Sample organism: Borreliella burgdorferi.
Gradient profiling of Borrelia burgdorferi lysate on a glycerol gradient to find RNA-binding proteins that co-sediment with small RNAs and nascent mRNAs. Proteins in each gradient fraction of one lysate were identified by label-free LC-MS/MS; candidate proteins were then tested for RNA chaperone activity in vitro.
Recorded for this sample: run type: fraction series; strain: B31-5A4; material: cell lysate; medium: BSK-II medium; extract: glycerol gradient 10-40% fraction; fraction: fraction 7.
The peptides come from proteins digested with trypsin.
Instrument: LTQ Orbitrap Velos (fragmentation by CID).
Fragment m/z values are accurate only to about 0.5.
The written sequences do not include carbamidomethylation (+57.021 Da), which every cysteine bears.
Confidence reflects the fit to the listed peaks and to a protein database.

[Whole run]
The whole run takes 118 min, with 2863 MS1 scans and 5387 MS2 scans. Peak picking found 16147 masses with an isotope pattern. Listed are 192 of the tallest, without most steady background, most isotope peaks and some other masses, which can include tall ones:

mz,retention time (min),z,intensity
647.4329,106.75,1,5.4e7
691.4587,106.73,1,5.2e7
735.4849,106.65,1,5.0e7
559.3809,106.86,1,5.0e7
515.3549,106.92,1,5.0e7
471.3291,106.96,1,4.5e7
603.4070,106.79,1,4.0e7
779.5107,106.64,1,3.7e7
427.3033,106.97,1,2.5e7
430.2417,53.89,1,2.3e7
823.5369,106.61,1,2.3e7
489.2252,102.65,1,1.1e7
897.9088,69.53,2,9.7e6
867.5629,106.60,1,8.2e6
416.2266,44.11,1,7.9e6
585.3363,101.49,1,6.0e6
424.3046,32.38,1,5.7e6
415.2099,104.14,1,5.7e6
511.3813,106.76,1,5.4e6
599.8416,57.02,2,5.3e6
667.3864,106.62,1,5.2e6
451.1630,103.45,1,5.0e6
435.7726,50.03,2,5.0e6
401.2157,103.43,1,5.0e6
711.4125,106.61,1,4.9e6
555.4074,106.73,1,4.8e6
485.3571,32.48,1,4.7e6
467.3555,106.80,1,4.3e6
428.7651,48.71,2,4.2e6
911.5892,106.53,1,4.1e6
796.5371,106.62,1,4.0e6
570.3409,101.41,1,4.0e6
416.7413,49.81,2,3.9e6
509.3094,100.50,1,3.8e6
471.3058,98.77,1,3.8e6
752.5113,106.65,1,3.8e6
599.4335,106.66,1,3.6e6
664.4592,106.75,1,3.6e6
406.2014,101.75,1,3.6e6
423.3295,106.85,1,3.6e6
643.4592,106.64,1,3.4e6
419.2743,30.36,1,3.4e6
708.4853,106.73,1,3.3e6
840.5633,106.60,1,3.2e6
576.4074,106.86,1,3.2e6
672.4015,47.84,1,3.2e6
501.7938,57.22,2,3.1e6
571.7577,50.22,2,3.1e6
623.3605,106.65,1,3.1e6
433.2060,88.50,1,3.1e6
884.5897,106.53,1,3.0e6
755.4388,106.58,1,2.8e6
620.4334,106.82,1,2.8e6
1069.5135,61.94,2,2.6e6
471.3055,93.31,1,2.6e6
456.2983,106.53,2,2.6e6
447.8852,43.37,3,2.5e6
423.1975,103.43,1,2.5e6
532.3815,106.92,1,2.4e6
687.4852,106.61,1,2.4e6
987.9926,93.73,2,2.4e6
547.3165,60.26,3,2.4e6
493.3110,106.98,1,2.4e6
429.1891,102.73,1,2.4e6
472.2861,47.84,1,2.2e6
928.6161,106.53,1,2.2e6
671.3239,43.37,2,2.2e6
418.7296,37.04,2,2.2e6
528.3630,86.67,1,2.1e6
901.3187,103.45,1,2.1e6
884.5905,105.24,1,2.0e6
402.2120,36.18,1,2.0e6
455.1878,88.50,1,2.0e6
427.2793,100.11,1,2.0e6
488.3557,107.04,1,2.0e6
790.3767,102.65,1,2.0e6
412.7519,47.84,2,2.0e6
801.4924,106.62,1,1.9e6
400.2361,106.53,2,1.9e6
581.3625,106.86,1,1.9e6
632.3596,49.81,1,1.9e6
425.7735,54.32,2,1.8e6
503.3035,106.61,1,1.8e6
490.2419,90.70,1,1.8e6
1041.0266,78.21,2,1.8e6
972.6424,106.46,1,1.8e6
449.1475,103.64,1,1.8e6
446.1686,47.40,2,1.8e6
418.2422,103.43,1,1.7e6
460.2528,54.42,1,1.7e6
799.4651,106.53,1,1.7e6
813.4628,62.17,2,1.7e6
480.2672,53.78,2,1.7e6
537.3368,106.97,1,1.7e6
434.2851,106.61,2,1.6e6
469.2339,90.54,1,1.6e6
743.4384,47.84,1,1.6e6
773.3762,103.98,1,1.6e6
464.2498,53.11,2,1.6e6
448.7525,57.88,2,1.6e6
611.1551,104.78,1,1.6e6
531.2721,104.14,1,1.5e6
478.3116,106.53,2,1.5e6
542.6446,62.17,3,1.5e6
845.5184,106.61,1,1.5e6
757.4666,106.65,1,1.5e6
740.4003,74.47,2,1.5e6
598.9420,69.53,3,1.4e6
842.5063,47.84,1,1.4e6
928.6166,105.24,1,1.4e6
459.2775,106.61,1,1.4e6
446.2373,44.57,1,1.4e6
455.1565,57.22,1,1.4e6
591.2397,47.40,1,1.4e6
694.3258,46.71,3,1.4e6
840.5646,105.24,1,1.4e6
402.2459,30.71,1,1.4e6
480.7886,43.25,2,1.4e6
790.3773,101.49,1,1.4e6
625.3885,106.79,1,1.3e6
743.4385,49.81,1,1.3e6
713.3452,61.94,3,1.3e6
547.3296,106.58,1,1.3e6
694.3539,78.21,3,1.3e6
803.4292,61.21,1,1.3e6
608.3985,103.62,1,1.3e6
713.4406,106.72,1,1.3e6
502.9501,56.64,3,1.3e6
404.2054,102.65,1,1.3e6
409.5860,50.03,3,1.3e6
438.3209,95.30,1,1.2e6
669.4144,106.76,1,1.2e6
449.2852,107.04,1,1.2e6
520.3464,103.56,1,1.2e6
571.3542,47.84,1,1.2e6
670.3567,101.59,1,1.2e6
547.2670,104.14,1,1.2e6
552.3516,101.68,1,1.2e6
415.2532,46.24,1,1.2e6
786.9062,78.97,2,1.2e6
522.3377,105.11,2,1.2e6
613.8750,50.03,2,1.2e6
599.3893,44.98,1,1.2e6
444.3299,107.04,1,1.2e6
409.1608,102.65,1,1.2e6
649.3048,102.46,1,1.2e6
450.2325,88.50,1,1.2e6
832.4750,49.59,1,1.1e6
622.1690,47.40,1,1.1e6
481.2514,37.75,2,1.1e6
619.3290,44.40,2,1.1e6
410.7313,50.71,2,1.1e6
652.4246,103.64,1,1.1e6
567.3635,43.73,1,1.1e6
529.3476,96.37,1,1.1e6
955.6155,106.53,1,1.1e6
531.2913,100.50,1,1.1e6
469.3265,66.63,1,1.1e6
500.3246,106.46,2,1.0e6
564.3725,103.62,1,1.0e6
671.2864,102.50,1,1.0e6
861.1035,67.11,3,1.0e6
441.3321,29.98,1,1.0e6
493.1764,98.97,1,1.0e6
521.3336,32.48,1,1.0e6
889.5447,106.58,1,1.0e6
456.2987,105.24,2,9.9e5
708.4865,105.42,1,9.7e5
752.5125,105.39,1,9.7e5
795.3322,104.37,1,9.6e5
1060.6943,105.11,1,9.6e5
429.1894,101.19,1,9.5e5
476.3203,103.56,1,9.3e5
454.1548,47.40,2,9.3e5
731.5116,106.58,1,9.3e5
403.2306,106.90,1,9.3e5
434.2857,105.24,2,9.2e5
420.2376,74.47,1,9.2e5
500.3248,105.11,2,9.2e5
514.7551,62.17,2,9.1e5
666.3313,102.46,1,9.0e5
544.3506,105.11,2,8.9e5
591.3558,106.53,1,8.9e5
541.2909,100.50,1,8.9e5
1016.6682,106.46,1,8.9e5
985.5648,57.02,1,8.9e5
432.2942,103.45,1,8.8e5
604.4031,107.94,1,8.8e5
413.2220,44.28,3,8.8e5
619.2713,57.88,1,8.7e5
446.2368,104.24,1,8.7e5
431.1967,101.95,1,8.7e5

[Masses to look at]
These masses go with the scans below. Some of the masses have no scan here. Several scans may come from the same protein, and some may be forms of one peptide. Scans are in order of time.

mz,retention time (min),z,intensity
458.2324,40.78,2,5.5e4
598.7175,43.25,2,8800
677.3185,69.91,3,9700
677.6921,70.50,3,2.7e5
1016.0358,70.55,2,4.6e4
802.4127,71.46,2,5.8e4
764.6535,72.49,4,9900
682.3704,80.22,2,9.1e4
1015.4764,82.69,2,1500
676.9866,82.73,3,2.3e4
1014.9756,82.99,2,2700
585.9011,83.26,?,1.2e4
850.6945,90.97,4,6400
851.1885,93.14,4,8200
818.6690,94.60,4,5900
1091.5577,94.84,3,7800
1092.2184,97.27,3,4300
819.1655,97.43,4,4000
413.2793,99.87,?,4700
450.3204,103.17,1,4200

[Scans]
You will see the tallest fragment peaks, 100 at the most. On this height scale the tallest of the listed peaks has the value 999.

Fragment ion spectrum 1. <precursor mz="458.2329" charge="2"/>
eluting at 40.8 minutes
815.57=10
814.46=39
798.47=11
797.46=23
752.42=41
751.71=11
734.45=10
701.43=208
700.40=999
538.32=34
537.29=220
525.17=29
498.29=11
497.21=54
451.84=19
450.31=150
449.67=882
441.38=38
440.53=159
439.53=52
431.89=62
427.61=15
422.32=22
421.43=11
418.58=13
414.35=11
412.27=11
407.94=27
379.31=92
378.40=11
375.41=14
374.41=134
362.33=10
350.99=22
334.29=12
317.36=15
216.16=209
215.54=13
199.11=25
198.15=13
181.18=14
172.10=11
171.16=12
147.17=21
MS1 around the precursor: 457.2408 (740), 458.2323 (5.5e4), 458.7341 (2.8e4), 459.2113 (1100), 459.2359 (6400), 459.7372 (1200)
Rank 1: TNYYGGIK
Match probability: 99%
From: Probable M18 family aminopeptidase 1 (apeA, P0C925)
Assigned peaks:
ion	m/z
y1	147.17
b2-NH3	199.11
b2	216.16
y6^2+	350.99
y4	374.41
y4 13C	375.41
b3	379.31
y7^2+	407.94
parent-H2O^2+	449.67
b4-NH3	525.17
y5	537.29
y5 13C	538.32
y6	700.40
y6 13C	701.43
b7-NH3	752.42
y7-NH3	797.46
y7-NH3 13C	798.47
y7	814.46
y7 13C	815.57

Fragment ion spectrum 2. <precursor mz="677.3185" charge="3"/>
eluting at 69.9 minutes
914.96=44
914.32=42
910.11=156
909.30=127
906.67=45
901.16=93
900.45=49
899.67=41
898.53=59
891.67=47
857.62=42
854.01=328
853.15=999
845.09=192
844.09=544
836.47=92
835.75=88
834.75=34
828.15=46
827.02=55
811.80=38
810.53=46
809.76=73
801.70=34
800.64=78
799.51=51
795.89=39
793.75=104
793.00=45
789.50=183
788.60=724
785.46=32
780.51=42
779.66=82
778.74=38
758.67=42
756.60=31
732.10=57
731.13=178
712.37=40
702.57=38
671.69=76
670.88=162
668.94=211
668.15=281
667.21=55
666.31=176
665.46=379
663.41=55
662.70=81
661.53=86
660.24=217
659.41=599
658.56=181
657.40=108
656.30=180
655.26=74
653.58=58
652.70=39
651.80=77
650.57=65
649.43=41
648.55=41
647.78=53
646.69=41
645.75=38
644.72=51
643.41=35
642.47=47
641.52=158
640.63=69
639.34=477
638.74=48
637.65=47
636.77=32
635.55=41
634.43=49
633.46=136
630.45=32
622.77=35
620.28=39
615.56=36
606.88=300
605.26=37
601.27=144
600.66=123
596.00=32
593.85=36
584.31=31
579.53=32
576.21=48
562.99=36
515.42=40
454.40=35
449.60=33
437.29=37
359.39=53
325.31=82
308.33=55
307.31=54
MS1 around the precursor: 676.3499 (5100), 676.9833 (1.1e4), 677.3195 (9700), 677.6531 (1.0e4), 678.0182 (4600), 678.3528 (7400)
Rank 1: NPIEDGMNFIVSHTDSPR as its M+1 isotope
Match probability: 95%
From: Probable M18 family aminopeptidase 1 (apeA, P0C925)
Assigned peaks:
ion	m/z
b3	325.31
y16^3+ or b11-H2O^2+	606.88
y17^3+	639.34
b12^2+	659.41
y6	712.37
y13^2+	731.13
y14^2+	788.60
b15^2+	835.75
y15^2+	853.15
y8	898.53
y8 13C	899.67
y16^2+	909.30

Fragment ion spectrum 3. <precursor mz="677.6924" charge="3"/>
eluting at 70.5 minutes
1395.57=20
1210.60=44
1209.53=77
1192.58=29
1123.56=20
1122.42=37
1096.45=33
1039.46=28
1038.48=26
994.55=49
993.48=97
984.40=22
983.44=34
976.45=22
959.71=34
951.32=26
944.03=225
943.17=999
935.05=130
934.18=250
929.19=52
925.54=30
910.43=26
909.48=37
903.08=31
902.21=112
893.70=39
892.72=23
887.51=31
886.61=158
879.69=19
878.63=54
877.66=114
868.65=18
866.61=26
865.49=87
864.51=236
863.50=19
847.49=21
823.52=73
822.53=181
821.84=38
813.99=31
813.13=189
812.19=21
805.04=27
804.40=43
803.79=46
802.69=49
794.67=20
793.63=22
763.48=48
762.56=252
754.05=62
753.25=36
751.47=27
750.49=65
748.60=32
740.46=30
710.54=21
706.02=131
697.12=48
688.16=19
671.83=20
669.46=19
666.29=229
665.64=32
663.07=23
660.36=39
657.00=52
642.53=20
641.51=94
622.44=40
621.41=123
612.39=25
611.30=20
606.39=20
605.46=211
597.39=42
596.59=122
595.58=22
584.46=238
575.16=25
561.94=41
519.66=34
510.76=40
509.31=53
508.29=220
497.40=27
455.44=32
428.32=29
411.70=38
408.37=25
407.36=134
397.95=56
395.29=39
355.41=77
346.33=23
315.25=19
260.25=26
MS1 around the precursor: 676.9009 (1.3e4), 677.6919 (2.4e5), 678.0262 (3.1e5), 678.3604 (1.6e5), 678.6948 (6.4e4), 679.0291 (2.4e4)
Rank 1: LDAKPSPISEENELTFIK
Match probability: 99%
From: Probable M18 family aminopeptidase 1 (apeA, P0C925)
Assigned peaks:
ion	m/z
y2	260.25
y3	407.36
y3 13C	408.37
b4	428.32
b9^2+	455.44
y4	508.29
y4 13C	509.31
y9^2+	561.94
b11^2+	584.46
y10^2+	605.46
b6	612.39
y5	621.41
y5 13C	622.44
b12^2+	641.51
b13^2+	706.02
y12^2+	710.54
y6	750.49
y6 13C	751.47
b14^2+	762.56
b15^2+	813.13
b8	822.53
b8 13C	823.52
y7-NH3	847.49
y7	864.51
y7 13C	865.49
b16-H2O^2+	877.66
b16^2+	886.61
y16^2+	902.21
b9	909.48
b9 13C	910.43
b17-H2O^2+	934.18
b17^2+	943.17
y8	993.48
y8 13C	994.55
b10	1038.48
y10	1209.53
y10 13C	1210.60

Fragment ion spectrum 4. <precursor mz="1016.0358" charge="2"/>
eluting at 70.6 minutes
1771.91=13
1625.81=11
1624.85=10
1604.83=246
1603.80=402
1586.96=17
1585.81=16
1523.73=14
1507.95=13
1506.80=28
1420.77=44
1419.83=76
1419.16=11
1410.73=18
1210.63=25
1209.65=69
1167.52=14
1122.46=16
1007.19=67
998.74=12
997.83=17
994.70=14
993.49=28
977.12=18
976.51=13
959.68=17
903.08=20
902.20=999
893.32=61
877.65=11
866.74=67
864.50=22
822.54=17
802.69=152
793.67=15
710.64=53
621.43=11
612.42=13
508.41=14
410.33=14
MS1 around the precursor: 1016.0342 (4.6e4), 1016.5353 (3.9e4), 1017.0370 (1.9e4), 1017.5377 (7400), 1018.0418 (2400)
Same neutral mass as scan 3, at another charge and at about the same time. The peaks in common include scan 3's b8, y5, y7, y8, y10, y12^2+ and y16^2+.
Rank 1: LDAKPSPISEENELTFIK
Match probability: 99%
From: Probable M18 family aminopeptidase 1 (apeA, P0C925)
Assigned peaks:
ion	m/z
y5	621.43
y12^2+	710.64
y14^2+	802.69
b8	822.54
y7	864.50
y15^2+	866.74
y16^2+	902.20
y8	993.49
parent-H2O^2+	1007.19
y10	1209.65
y10 13C	1210.63
b13	1410.73
y12	1419.83
y12 13C	1420.77
y14-H2O	1585.81
y14-H2O 13C	1586.96
y14	1603.80
y14 13C	1604.83
b15	1624.85
b15 13C	1625.81
b16	1771.91

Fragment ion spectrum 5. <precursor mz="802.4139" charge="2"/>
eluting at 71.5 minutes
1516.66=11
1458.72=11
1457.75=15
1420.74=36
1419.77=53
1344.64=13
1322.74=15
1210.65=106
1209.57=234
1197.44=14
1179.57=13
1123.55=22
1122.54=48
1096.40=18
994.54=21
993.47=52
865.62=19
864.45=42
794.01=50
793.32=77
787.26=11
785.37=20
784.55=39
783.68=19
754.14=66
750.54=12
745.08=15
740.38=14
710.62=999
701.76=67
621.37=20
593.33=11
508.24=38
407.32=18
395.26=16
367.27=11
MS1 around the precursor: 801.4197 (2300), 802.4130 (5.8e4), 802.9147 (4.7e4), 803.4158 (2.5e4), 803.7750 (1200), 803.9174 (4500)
Against scan 3, the neutral mass is about 427.24 Da lighter. The peaks in common include that scan's y3, y4, y5, y7, y8, y10 and y12^2+.
Rank 1: PSPISEENELTFIK
Match probability: 99%
From: Probable M18 family aminopeptidase 1 (apeA, P0C925)
Assigned peaks:
ion	m/z
y3	407.32
y4	508.24
y5	621.37
y12^2+	710.62
b7	740.38
y13^2+	754.14
parent-H2O^2+	793.32
y7	864.45
y7 13C	865.62
y8	993.47
y8 13C	994.54
y9	1122.54
y9 13C	1123.55
b11-H2O	1179.57
y10	1209.57
y10 13C	1210.65
b12	1344.64
y12	1419.77
y12 13C	1420.74
b13	1457.75
b13 13C	1458.72

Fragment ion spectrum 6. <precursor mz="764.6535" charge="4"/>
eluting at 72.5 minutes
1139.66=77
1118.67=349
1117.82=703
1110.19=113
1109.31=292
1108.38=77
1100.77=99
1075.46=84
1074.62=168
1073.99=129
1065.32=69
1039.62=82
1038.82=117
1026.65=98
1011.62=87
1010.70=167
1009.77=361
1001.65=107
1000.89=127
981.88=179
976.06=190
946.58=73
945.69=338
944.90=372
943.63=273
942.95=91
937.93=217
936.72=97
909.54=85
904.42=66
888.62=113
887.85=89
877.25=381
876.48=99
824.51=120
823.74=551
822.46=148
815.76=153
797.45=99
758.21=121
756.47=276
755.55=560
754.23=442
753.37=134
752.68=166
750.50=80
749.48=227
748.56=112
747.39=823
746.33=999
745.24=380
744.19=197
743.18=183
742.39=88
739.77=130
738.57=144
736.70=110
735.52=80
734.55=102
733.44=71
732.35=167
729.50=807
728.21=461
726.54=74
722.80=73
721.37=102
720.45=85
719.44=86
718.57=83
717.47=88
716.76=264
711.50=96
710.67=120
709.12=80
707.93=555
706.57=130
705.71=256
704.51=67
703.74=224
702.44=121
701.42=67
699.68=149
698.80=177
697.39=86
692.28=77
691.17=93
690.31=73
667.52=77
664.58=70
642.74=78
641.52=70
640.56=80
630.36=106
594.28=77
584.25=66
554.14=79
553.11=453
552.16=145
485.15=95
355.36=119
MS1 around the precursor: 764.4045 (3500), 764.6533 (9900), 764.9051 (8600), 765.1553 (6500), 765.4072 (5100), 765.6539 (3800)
Compared with scan 3, the neutral mass is about 1024.53 Da heavier. Shared peaks include scan 3's b8, b9 and b17^2+. Moved by the same mass, divided by the ion's charge: scan 3's y9^2+ to 1073.99 (y18^2+ here), y10^2+ to 1117.82 (y19^2+ here).
Rank 1: LDAKPSPISEENELTFIKTNYYGGIKK
Match probability: 95%
From: Probable M18 family aminopeptidase 1 (apeA, P0C925)
Assigned peaks:
ion	m/z
b7^2+	355.36
b6-H2O	594.28
b8	822.46
y14^2+	823.74
b9	909.54
b17^2+	942.95
y16^2+	944.90
y17^2+	1009.77
y18^2+	1073.99
y19^2+	1117.82
a11	1139.66

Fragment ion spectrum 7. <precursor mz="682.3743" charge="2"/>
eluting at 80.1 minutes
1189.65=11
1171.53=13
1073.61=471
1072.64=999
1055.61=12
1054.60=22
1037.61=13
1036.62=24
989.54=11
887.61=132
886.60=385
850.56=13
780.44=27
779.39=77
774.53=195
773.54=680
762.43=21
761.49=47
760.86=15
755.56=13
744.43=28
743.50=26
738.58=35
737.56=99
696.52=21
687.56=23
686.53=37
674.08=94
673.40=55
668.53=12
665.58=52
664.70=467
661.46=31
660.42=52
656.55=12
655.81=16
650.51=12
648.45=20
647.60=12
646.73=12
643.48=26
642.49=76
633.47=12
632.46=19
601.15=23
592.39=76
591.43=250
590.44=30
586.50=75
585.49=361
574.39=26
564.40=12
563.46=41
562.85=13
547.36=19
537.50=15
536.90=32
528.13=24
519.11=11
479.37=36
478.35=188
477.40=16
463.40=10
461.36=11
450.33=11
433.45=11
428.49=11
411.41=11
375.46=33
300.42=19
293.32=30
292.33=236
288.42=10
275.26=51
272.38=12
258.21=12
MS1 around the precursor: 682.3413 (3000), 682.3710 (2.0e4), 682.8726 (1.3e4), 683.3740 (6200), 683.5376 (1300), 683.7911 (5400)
Rank 1: YQWLSTPLSIR
Match probability: 99%
From: Probable M18 family aminopeptidase 1 (apeA, P0C925)
Assigned peaks:
ion	m/z
b2-NH3	275.26
b2	292.33
y3	375.46
b3	478.35
b3 13C	479.37
y9^2+	536.90
a4	563.46
b4-NH3	574.39
y5	585.49
y5 13C	586.50
b4	591.43
b4 13C	592.39
y10^2+	601.15
b5-H2O	660.42
y6	686.53
b6-H2O	761.49
y7	773.54
y7 13C	774.53
b6	779.39
b6 13C	780.44
y8	886.60
y8 13C	887.61
y9-H2O	1054.60
y9-H2O 13C	1055.61
y9	1072.64
y9 13C	1073.61

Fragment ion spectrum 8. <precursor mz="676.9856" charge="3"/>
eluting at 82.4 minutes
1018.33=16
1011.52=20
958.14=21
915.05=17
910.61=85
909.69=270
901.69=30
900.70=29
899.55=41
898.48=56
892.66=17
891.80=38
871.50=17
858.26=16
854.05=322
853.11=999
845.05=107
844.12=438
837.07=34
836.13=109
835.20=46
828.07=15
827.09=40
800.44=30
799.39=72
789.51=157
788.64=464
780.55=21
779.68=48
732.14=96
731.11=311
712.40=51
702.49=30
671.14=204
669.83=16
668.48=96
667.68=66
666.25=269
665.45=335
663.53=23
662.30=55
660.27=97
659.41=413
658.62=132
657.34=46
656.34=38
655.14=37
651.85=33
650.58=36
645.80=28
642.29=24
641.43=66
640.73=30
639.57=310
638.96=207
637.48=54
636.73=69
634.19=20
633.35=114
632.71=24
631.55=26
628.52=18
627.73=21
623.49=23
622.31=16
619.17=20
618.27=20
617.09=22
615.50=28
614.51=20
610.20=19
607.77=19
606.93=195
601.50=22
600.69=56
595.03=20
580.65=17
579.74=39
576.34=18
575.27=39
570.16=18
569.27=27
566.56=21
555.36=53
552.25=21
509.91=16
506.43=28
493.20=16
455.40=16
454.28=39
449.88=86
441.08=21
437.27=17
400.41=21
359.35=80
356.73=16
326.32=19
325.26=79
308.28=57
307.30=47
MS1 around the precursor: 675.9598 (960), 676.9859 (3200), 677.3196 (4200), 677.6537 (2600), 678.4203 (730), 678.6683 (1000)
Rank 1: NPIEDGMNFIVSHTDSPR
Match probability: 99%
From: Probable M18 family aminopeptidase 1 (apeA, P0C925)
Assigned peaks:
ion	m/z
b3	325.26
y3	359.35
y8^2+	449.88
b4	454.28
b4 13C	455.40
b5	569.27
y5	575.27
y5 13C	576.34
b11-H2O^2+ or y16^3+	606.93
y17^3+	638.96
b12^2+	659.41
parent-H2O^3+	671.14
y6	712.40
y13^2+	731.11
y14^2+	788.64
y7	799.39
y7 13C	800.44
b15^2+	836.13
y15-H2O^2+	844.12
y15^2+	853.11
y8	898.48
y8 13C	899.55
y16^2+	909.69

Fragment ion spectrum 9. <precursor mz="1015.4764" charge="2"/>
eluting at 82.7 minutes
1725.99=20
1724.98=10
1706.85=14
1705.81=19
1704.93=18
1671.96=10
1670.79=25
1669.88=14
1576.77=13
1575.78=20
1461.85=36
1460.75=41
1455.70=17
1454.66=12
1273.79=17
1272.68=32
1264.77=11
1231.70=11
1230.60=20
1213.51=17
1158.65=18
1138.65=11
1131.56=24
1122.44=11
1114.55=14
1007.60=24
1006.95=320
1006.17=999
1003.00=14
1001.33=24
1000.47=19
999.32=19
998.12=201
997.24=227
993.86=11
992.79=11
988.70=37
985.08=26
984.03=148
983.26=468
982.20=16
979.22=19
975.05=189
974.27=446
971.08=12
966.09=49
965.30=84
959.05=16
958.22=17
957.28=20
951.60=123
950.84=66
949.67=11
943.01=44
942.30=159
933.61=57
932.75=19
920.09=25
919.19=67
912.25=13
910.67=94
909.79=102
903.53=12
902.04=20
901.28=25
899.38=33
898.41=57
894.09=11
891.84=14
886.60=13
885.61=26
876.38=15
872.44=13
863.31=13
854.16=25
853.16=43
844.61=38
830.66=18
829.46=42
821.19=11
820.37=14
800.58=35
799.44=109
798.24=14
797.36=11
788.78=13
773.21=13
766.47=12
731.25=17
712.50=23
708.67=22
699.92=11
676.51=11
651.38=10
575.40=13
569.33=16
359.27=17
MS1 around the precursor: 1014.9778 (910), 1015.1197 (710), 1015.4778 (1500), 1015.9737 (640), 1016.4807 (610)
Rank 1: NPIEDGMNFIVSHTDSPR as its M+1 isotope
Match probability: 99%
From: Probable M18 family aminopeptidase 1 (apeA, P0C925)
Assigned peaks:
ion	m/z
y6	712.50
y7	799.44
y7 13C	800.58
y8	898.41
y8 13C	899.38
y16^2+	909.79
b9-NH3	1001.33
parent-H2O^2+	1006.17
b10	1131.56
b11	1230.60
b11 13C	1231.70
y11	1272.68
y11 13C	1273.79
y13	1460.75
y13 13C	1461.85
y14	1575.78
y14 13C	1576.77
b15	1670.79
b15 13C	1671.96

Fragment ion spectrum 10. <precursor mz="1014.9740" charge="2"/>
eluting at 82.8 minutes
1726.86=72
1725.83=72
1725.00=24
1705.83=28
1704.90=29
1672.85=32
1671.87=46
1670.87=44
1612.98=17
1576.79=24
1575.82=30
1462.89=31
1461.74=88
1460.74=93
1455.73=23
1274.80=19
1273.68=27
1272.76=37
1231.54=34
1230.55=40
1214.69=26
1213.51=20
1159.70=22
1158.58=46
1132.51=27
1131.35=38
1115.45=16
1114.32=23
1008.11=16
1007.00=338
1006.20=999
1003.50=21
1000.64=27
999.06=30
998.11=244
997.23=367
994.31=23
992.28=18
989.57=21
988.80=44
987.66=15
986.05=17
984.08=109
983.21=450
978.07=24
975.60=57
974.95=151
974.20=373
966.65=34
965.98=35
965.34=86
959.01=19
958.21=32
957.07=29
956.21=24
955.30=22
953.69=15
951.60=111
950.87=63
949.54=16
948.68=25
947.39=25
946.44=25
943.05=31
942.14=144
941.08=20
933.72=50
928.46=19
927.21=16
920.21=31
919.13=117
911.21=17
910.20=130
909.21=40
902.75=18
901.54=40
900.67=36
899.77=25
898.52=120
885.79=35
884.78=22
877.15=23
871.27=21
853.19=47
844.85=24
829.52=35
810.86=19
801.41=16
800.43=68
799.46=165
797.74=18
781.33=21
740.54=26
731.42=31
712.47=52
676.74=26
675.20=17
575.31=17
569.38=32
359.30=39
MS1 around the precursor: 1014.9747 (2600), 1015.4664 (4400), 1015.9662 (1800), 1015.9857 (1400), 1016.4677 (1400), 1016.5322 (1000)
The same neutral mass as scan 8, at another charge and at about the same time. Shared peaks include scan 8's b5, y3, y5, y6, y7 and y8.
Rank 1: NPIEDGMNFIVSHTDSPR
Match probability: 99%
From: Probable M18 family aminopeptidase 1 (apeA, P0C925)
Assigned peaks:
ion	m/z
y3	359.30
b5	569.38
y5	575.31
y6	712.47
b7-NH3	740.54
y7-H2O	781.33
y7	799.46
y7 13C	800.43
y8	898.52
b17-H2O^2+	919.13
y17^2+	958.21
b9-H2O	1000.64
parent-H2O^2+	1006.20
y10	1158.58
y10 13C	1159.70
b11	1230.55
b11 13C	1231.54
y11	1272.76
y11 13C	1273.68
y13	1460.74
y13 13C	1461.74
y14	1575.82
y14 13C	1576.79
b15	1670.87
b15 13C	1671.87
y15	1704.90
y15 13C	1705.83

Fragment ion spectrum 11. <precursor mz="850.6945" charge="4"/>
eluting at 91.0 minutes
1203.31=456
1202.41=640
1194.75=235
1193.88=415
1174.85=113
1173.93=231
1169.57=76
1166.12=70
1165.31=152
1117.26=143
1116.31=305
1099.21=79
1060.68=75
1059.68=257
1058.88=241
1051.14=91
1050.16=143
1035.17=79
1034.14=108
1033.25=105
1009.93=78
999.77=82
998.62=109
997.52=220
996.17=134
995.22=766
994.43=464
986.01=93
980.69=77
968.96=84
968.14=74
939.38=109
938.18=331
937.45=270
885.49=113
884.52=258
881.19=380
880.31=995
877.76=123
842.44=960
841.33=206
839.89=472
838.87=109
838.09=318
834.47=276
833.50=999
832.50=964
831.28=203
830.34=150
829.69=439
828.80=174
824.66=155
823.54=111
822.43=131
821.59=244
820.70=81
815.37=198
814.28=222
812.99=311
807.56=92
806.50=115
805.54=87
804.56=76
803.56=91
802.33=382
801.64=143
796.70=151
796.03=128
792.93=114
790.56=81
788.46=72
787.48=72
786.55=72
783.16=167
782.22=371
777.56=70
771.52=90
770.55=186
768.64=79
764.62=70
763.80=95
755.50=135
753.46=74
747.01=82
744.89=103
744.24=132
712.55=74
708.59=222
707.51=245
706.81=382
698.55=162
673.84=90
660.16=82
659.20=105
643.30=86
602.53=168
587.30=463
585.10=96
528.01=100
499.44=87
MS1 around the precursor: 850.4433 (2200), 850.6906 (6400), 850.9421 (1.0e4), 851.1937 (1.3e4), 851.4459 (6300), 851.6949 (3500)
Rank 1: NGEKVEINIGDNENDPVFVIPDILPHLDRK
Match probability: 99%
From: Probable M18 family aminopeptidase 1 (apeA, P0C925)
Assigned peaks:
ion	m/z
b9^2+	499.44
y15^3+	587.30
b13^2+ or y18^3+	706.81
b7-NH3	753.46
b7	770.55
b7 13C	771.52
b15^2+	821.59
y15^2+	880.31
b8	884.52
b8 13C	885.49
y16^2+	937.45
y17^2+	994.43
b9	997.52
b9 13C	998.62
b20^2+	1099.21
y19^2+	1116.31
b11	1169.57
y20^2+	1173.93
y21^2+	1202.41

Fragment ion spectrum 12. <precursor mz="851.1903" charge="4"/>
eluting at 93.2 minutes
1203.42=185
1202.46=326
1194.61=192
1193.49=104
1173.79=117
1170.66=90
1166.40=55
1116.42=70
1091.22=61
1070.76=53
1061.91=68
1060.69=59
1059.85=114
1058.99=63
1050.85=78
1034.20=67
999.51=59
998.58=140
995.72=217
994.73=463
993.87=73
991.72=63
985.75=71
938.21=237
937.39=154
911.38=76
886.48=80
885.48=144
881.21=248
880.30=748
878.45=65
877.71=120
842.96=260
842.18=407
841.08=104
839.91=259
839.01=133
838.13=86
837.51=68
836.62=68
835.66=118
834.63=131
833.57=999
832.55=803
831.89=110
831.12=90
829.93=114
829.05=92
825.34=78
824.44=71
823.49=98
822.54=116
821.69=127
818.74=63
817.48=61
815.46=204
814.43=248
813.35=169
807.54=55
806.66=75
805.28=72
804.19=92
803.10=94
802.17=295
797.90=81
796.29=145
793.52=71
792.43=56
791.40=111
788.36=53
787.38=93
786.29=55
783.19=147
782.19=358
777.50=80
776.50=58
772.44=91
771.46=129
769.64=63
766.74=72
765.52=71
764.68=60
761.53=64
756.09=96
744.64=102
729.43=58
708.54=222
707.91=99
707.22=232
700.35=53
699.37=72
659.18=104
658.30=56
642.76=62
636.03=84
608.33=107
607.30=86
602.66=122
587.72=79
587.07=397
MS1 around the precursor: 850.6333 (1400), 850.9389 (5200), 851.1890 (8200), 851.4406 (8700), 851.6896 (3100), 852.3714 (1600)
Rank 1: N[+0.9840]GEKVEINIGDNENDPVFVIPDILPHLDRK as its M+1 isotope
Match probability: 75%
Could also be: N[+0.9840]GEKVEINIGDNEN[+0.9840]DPVFVIPDILPHLDRK [5%]; N[+0.9840]GEKVEINIGDN[+0.9840]ENDPVFVIPDILPHLDRK [5%]
From: Probable M18 family aminopeptidase 1 (apeA, P0C925)
Assigned peaks for the first candidate:
ion	m/z
y15^3+	587.07
b6	658.30
y6	765.52
b7	771.46
y13^2+	782.19
y7	878.45
y15^2+	880.30
b8	885.48
b8 13C	886.48
y8	991.72
y17^2+	994.73
b9	998.58
b9 13C	999.51
b11	1170.66
y20^2+	1173.79
y21^2+	1202.46

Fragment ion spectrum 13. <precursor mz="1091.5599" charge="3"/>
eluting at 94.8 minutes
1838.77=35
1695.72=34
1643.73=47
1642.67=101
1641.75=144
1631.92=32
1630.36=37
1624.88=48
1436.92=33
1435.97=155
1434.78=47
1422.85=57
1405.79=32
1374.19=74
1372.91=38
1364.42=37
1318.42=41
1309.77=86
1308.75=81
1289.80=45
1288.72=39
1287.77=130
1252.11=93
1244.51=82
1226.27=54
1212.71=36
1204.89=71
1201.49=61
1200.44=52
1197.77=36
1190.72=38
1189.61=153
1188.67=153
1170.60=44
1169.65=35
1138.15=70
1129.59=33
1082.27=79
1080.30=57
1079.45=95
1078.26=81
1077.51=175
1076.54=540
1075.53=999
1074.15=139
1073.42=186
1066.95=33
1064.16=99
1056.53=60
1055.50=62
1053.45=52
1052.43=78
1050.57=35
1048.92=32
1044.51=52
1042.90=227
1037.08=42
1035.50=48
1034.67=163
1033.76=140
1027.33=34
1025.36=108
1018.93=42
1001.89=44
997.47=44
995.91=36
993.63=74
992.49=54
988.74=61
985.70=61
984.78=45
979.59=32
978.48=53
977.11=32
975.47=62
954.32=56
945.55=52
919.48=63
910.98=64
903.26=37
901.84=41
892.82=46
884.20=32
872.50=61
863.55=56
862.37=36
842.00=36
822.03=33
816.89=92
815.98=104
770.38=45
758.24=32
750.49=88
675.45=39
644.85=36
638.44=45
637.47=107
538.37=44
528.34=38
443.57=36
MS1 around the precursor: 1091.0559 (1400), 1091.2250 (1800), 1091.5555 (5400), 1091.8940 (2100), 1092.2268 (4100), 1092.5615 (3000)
Rank 1: NGEKVEINIGDNEN[+0.9840]DPVFVIPDILPHLDR
Match probability: 50%
Could also be: NGEKVEINIGDN[+0.9840]ENDPVFVIPDILPHLDR [30%]; NGEKVEINIGDNENDPVFVIPDILPHLDR as its M+1 isotope [5%]; none of these [15%]
From: Probable M18 family aminopeptidase 1 (apeA, P0C925)
Assigned peaks for the first candidate:
ion	m/z
b5	528.34
y5	637.47
y5 13C	638.44
y6	750.49
b7	770.38
y14^2+	815.98
b15^2+	822.03
y7	863.55
y8	978.48
b18^2+	993.63
b9	997.47
b19^2+	1042.90
y9	1075.53
y9 13C	1076.54
b11	1169.65
y10	1188.67
y22^2+	1252.11
y11	1287.77
y11 13C	1288.72
y23^2+	1308.75
b24-H2O^2+	1309.77
y25^2+	1422.85
y12	1434.78
b26^2+	1435.97
b17	1838.77

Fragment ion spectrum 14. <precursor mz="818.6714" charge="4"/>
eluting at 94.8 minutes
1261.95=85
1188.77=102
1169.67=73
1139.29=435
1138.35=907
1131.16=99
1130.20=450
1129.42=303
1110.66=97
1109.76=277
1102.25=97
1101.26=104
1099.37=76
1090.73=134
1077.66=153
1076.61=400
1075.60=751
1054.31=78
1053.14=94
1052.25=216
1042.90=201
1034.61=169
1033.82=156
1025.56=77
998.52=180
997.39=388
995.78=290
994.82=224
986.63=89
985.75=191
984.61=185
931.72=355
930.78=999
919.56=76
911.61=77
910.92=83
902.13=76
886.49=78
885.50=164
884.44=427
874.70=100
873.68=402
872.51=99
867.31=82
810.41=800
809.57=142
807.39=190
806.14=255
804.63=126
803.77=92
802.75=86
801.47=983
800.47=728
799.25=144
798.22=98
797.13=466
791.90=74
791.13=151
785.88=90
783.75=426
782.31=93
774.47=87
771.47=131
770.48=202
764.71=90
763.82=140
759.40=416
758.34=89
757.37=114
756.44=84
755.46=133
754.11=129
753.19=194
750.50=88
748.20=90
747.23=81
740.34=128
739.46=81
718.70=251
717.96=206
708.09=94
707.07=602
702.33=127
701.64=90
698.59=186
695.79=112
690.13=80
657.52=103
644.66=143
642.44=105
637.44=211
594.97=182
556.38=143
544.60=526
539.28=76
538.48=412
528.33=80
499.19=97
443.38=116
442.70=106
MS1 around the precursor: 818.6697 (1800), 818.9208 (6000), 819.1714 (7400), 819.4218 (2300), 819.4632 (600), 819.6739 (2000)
Against scan 11, the neutral mass is about 128.09 Da lighter. Shared peaks include scan 11's b7, b8, b9, b11 and b20^2+. Moved by the same mass, divided by the ion's charge: that scan's y15^3+ to 544.60 (y14^3+ here), y16^2+ to 873.68 (y15^2+ here), y17^2+ to 930.78 (y16^2+ here), y19^2+ to 1052.25 (y18^2+ here), y20^2+ to 1109.76 (y19^2+ here).
Rank 1: NGEKVEINIGDNENDPVFVIPDILPHLDR
Match probability: 99%
From: Probable M18 family aminopeptidase 1 (apeA, P0C925)
Assigned peaks:
ion	m/z
b5	528.33
y14^3+	544.60
y5	637.44
b12^2+	642.44
b13^2+	707.07
y6	750.50
y20^3+	759.40
b14^2+	763.82
b7	770.48
y21^3+	797.13
y15^2+	873.68
b8	884.44
b8 13C	885.50
b17^2+	919.56
y16^2+	930.78
b9	997.39
b9 13C	998.52
y18^2+	1052.25
y9	1075.60
y9 13C	1076.61
b20^2+	1099.37
y19^2+	1109.76
y20^2+	1138.35
b11	1169.67
y10	1188.77
b23^2+	1261.95

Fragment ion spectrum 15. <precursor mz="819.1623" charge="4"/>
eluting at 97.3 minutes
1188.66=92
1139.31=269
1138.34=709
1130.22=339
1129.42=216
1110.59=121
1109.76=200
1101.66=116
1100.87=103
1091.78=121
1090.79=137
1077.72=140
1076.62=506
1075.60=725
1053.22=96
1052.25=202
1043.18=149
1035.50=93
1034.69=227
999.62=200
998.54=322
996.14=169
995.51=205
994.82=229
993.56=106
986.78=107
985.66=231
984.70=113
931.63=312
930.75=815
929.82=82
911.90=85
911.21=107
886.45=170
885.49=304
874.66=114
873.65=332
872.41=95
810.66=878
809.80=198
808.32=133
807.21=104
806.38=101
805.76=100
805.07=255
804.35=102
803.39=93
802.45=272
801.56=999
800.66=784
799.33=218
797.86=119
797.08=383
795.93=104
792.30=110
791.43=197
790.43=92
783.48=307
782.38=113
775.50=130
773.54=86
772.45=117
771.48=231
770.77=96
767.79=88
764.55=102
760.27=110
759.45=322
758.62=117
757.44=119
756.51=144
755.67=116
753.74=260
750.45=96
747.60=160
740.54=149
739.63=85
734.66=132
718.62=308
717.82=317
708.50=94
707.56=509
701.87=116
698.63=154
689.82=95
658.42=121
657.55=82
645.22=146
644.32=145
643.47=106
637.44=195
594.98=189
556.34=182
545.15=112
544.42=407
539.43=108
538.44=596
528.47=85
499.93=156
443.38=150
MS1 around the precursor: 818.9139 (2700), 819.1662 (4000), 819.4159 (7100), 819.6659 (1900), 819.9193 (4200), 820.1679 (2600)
Rank 1: N[+0.9840]GEKVEINIGDNEN[+0.9840]DPVFVIPDILPHLDR
Match probability: 35%
Could also be: N[+0.9840]GEKVEINIGDNENDPVFVIPDILPHLDR as its M+1 isotope [30%]; N[+0.9840]GEKVEINIGDN[+0.9840]ENDPVFVIPDILPHLDR [20%]; N[+0.9840]GEKVEIN[+0.9840]IGDNENDPVFVIPDILPHLDR [10%]
From: Probable M18 family aminopeptidase 1 (apeA, P0C925)
Assigned peaks for the first candidate:
ion	m/z
b9^2+	499.93
b10^2+	528.47
y14^3+	544.42
y5	637.44
b6	658.42
b13^2+	707.56
y6	750.45
y20^3+	759.45
b7	771.48
b7 13C	772.45
y15^2+	873.65
b8	885.49
b8 13C	886.45
b9	998.54
b9 13C	999.62
y9	1075.60
y9 13C	1076.62
y20^2+	1138.34
y10	1188.66

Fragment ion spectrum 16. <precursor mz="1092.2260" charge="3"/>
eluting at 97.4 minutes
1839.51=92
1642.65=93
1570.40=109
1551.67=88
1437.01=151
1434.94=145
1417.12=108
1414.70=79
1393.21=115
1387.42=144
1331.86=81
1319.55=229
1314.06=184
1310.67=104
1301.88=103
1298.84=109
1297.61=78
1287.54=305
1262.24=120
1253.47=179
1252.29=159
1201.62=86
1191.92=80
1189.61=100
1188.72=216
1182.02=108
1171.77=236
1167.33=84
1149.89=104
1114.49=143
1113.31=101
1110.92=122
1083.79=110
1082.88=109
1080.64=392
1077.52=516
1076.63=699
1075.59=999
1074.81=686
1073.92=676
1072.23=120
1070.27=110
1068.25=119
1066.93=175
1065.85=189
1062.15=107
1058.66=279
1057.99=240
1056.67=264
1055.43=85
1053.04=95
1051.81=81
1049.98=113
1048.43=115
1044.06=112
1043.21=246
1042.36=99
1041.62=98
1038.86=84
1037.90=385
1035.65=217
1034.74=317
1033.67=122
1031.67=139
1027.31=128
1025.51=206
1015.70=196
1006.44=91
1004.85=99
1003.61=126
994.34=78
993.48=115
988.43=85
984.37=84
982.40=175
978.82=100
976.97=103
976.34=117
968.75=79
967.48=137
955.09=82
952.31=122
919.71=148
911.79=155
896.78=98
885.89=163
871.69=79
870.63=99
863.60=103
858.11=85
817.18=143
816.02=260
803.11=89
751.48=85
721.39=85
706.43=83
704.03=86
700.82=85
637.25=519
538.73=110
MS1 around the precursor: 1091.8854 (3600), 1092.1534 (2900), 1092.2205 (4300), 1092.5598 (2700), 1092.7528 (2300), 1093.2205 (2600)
Rank 1: NGEKVEIN[+0.9840]IGDNENDPVFVIPDILPHLDR as its M+2 isotope
Match probability: 50%
Could also be: N[+0.9840]GEKVEINIGDNENDPVFVIPDILPHLDR as its M+2 isotope [30%]; none of these [20%]
From: Probable M18 family aminopeptidase 1 (apeA, P0C925)
Assigned peaks for the first candidate:
ion	m/z
y5	637.25
y14^2+	816.02
y7	863.60
b16^2+	870.63
b18^2+	993.48
y27^3+	1034.74
b19^2+ or y18-H2O^2+	1043.21
b10	1055.43
y9	1075.59
y9 13C	1076.63
y10	1188.72
y10 13C	1189.61
y22^2+	1252.29
b23^2+	1262.24
y11	1287.54
y25-NH3^2+	1414.70
y12	1434.94
b15	1642.65

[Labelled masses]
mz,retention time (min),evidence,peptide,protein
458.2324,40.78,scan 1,TNYYGGIK,apeA
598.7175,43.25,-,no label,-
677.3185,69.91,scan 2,NPIEDGMNFIVSHTDSPR as its M+1 isotope,apeA
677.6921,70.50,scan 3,LDAKPSPISEENELTFIK,apeA
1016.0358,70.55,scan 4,LDAKPSPISEENELTFIK,apeA
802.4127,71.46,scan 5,PSPISEENELTFIK,apeA
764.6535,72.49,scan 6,LDAKPSPISEENELTFIKTNYYGGIKK,apeA
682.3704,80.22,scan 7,YQWLSTPLSIR,apeA
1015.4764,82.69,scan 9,NPIEDGMNFIVSHTDSPR as its M+1 isotope,apeA
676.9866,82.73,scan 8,NPIEDGMNFIVSHTDSPR,apeA
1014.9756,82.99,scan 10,NPIEDGMNFIVSHTDSPR,apeA
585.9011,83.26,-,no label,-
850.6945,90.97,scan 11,NGEKVEINIGDNENDPVFVIPDILPHLDRK,apeA
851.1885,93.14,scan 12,N[+0.9840]GEKVEINIGDNENDPVFVIPDILPHLDRK as its M+1 isotope (modification uncertain),apeA
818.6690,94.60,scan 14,NGEKVEINIGDNENDPVFVIPDILPHLDR,apeA
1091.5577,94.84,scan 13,NGEKVEINIGDNEN[+0.9840]DPVFVIPDILPHLDR (modification uncertain),apeA
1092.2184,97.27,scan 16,NGEKVEIN[+0.9840]IGDNENDPVFVIPDILPHLDR as its M+2 isotope (uncertain),apeA
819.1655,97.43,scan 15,N[+0.9840]GEKVEINIGDNEN[+0.9840]DPVFVIPDILPHLDR (modification uncertain),apeA
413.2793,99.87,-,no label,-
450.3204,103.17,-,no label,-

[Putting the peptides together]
- Scans 1, 2, 3, 4, 5, 6, 7, 8, 9, 10, 11, 12, 13, 14, 15 and 16: 8 peptides of Probable M18 family aminopeptidase 1 (apeA, P0C925). These scans cover residues 83-138 and 145-174 of its 458 residues.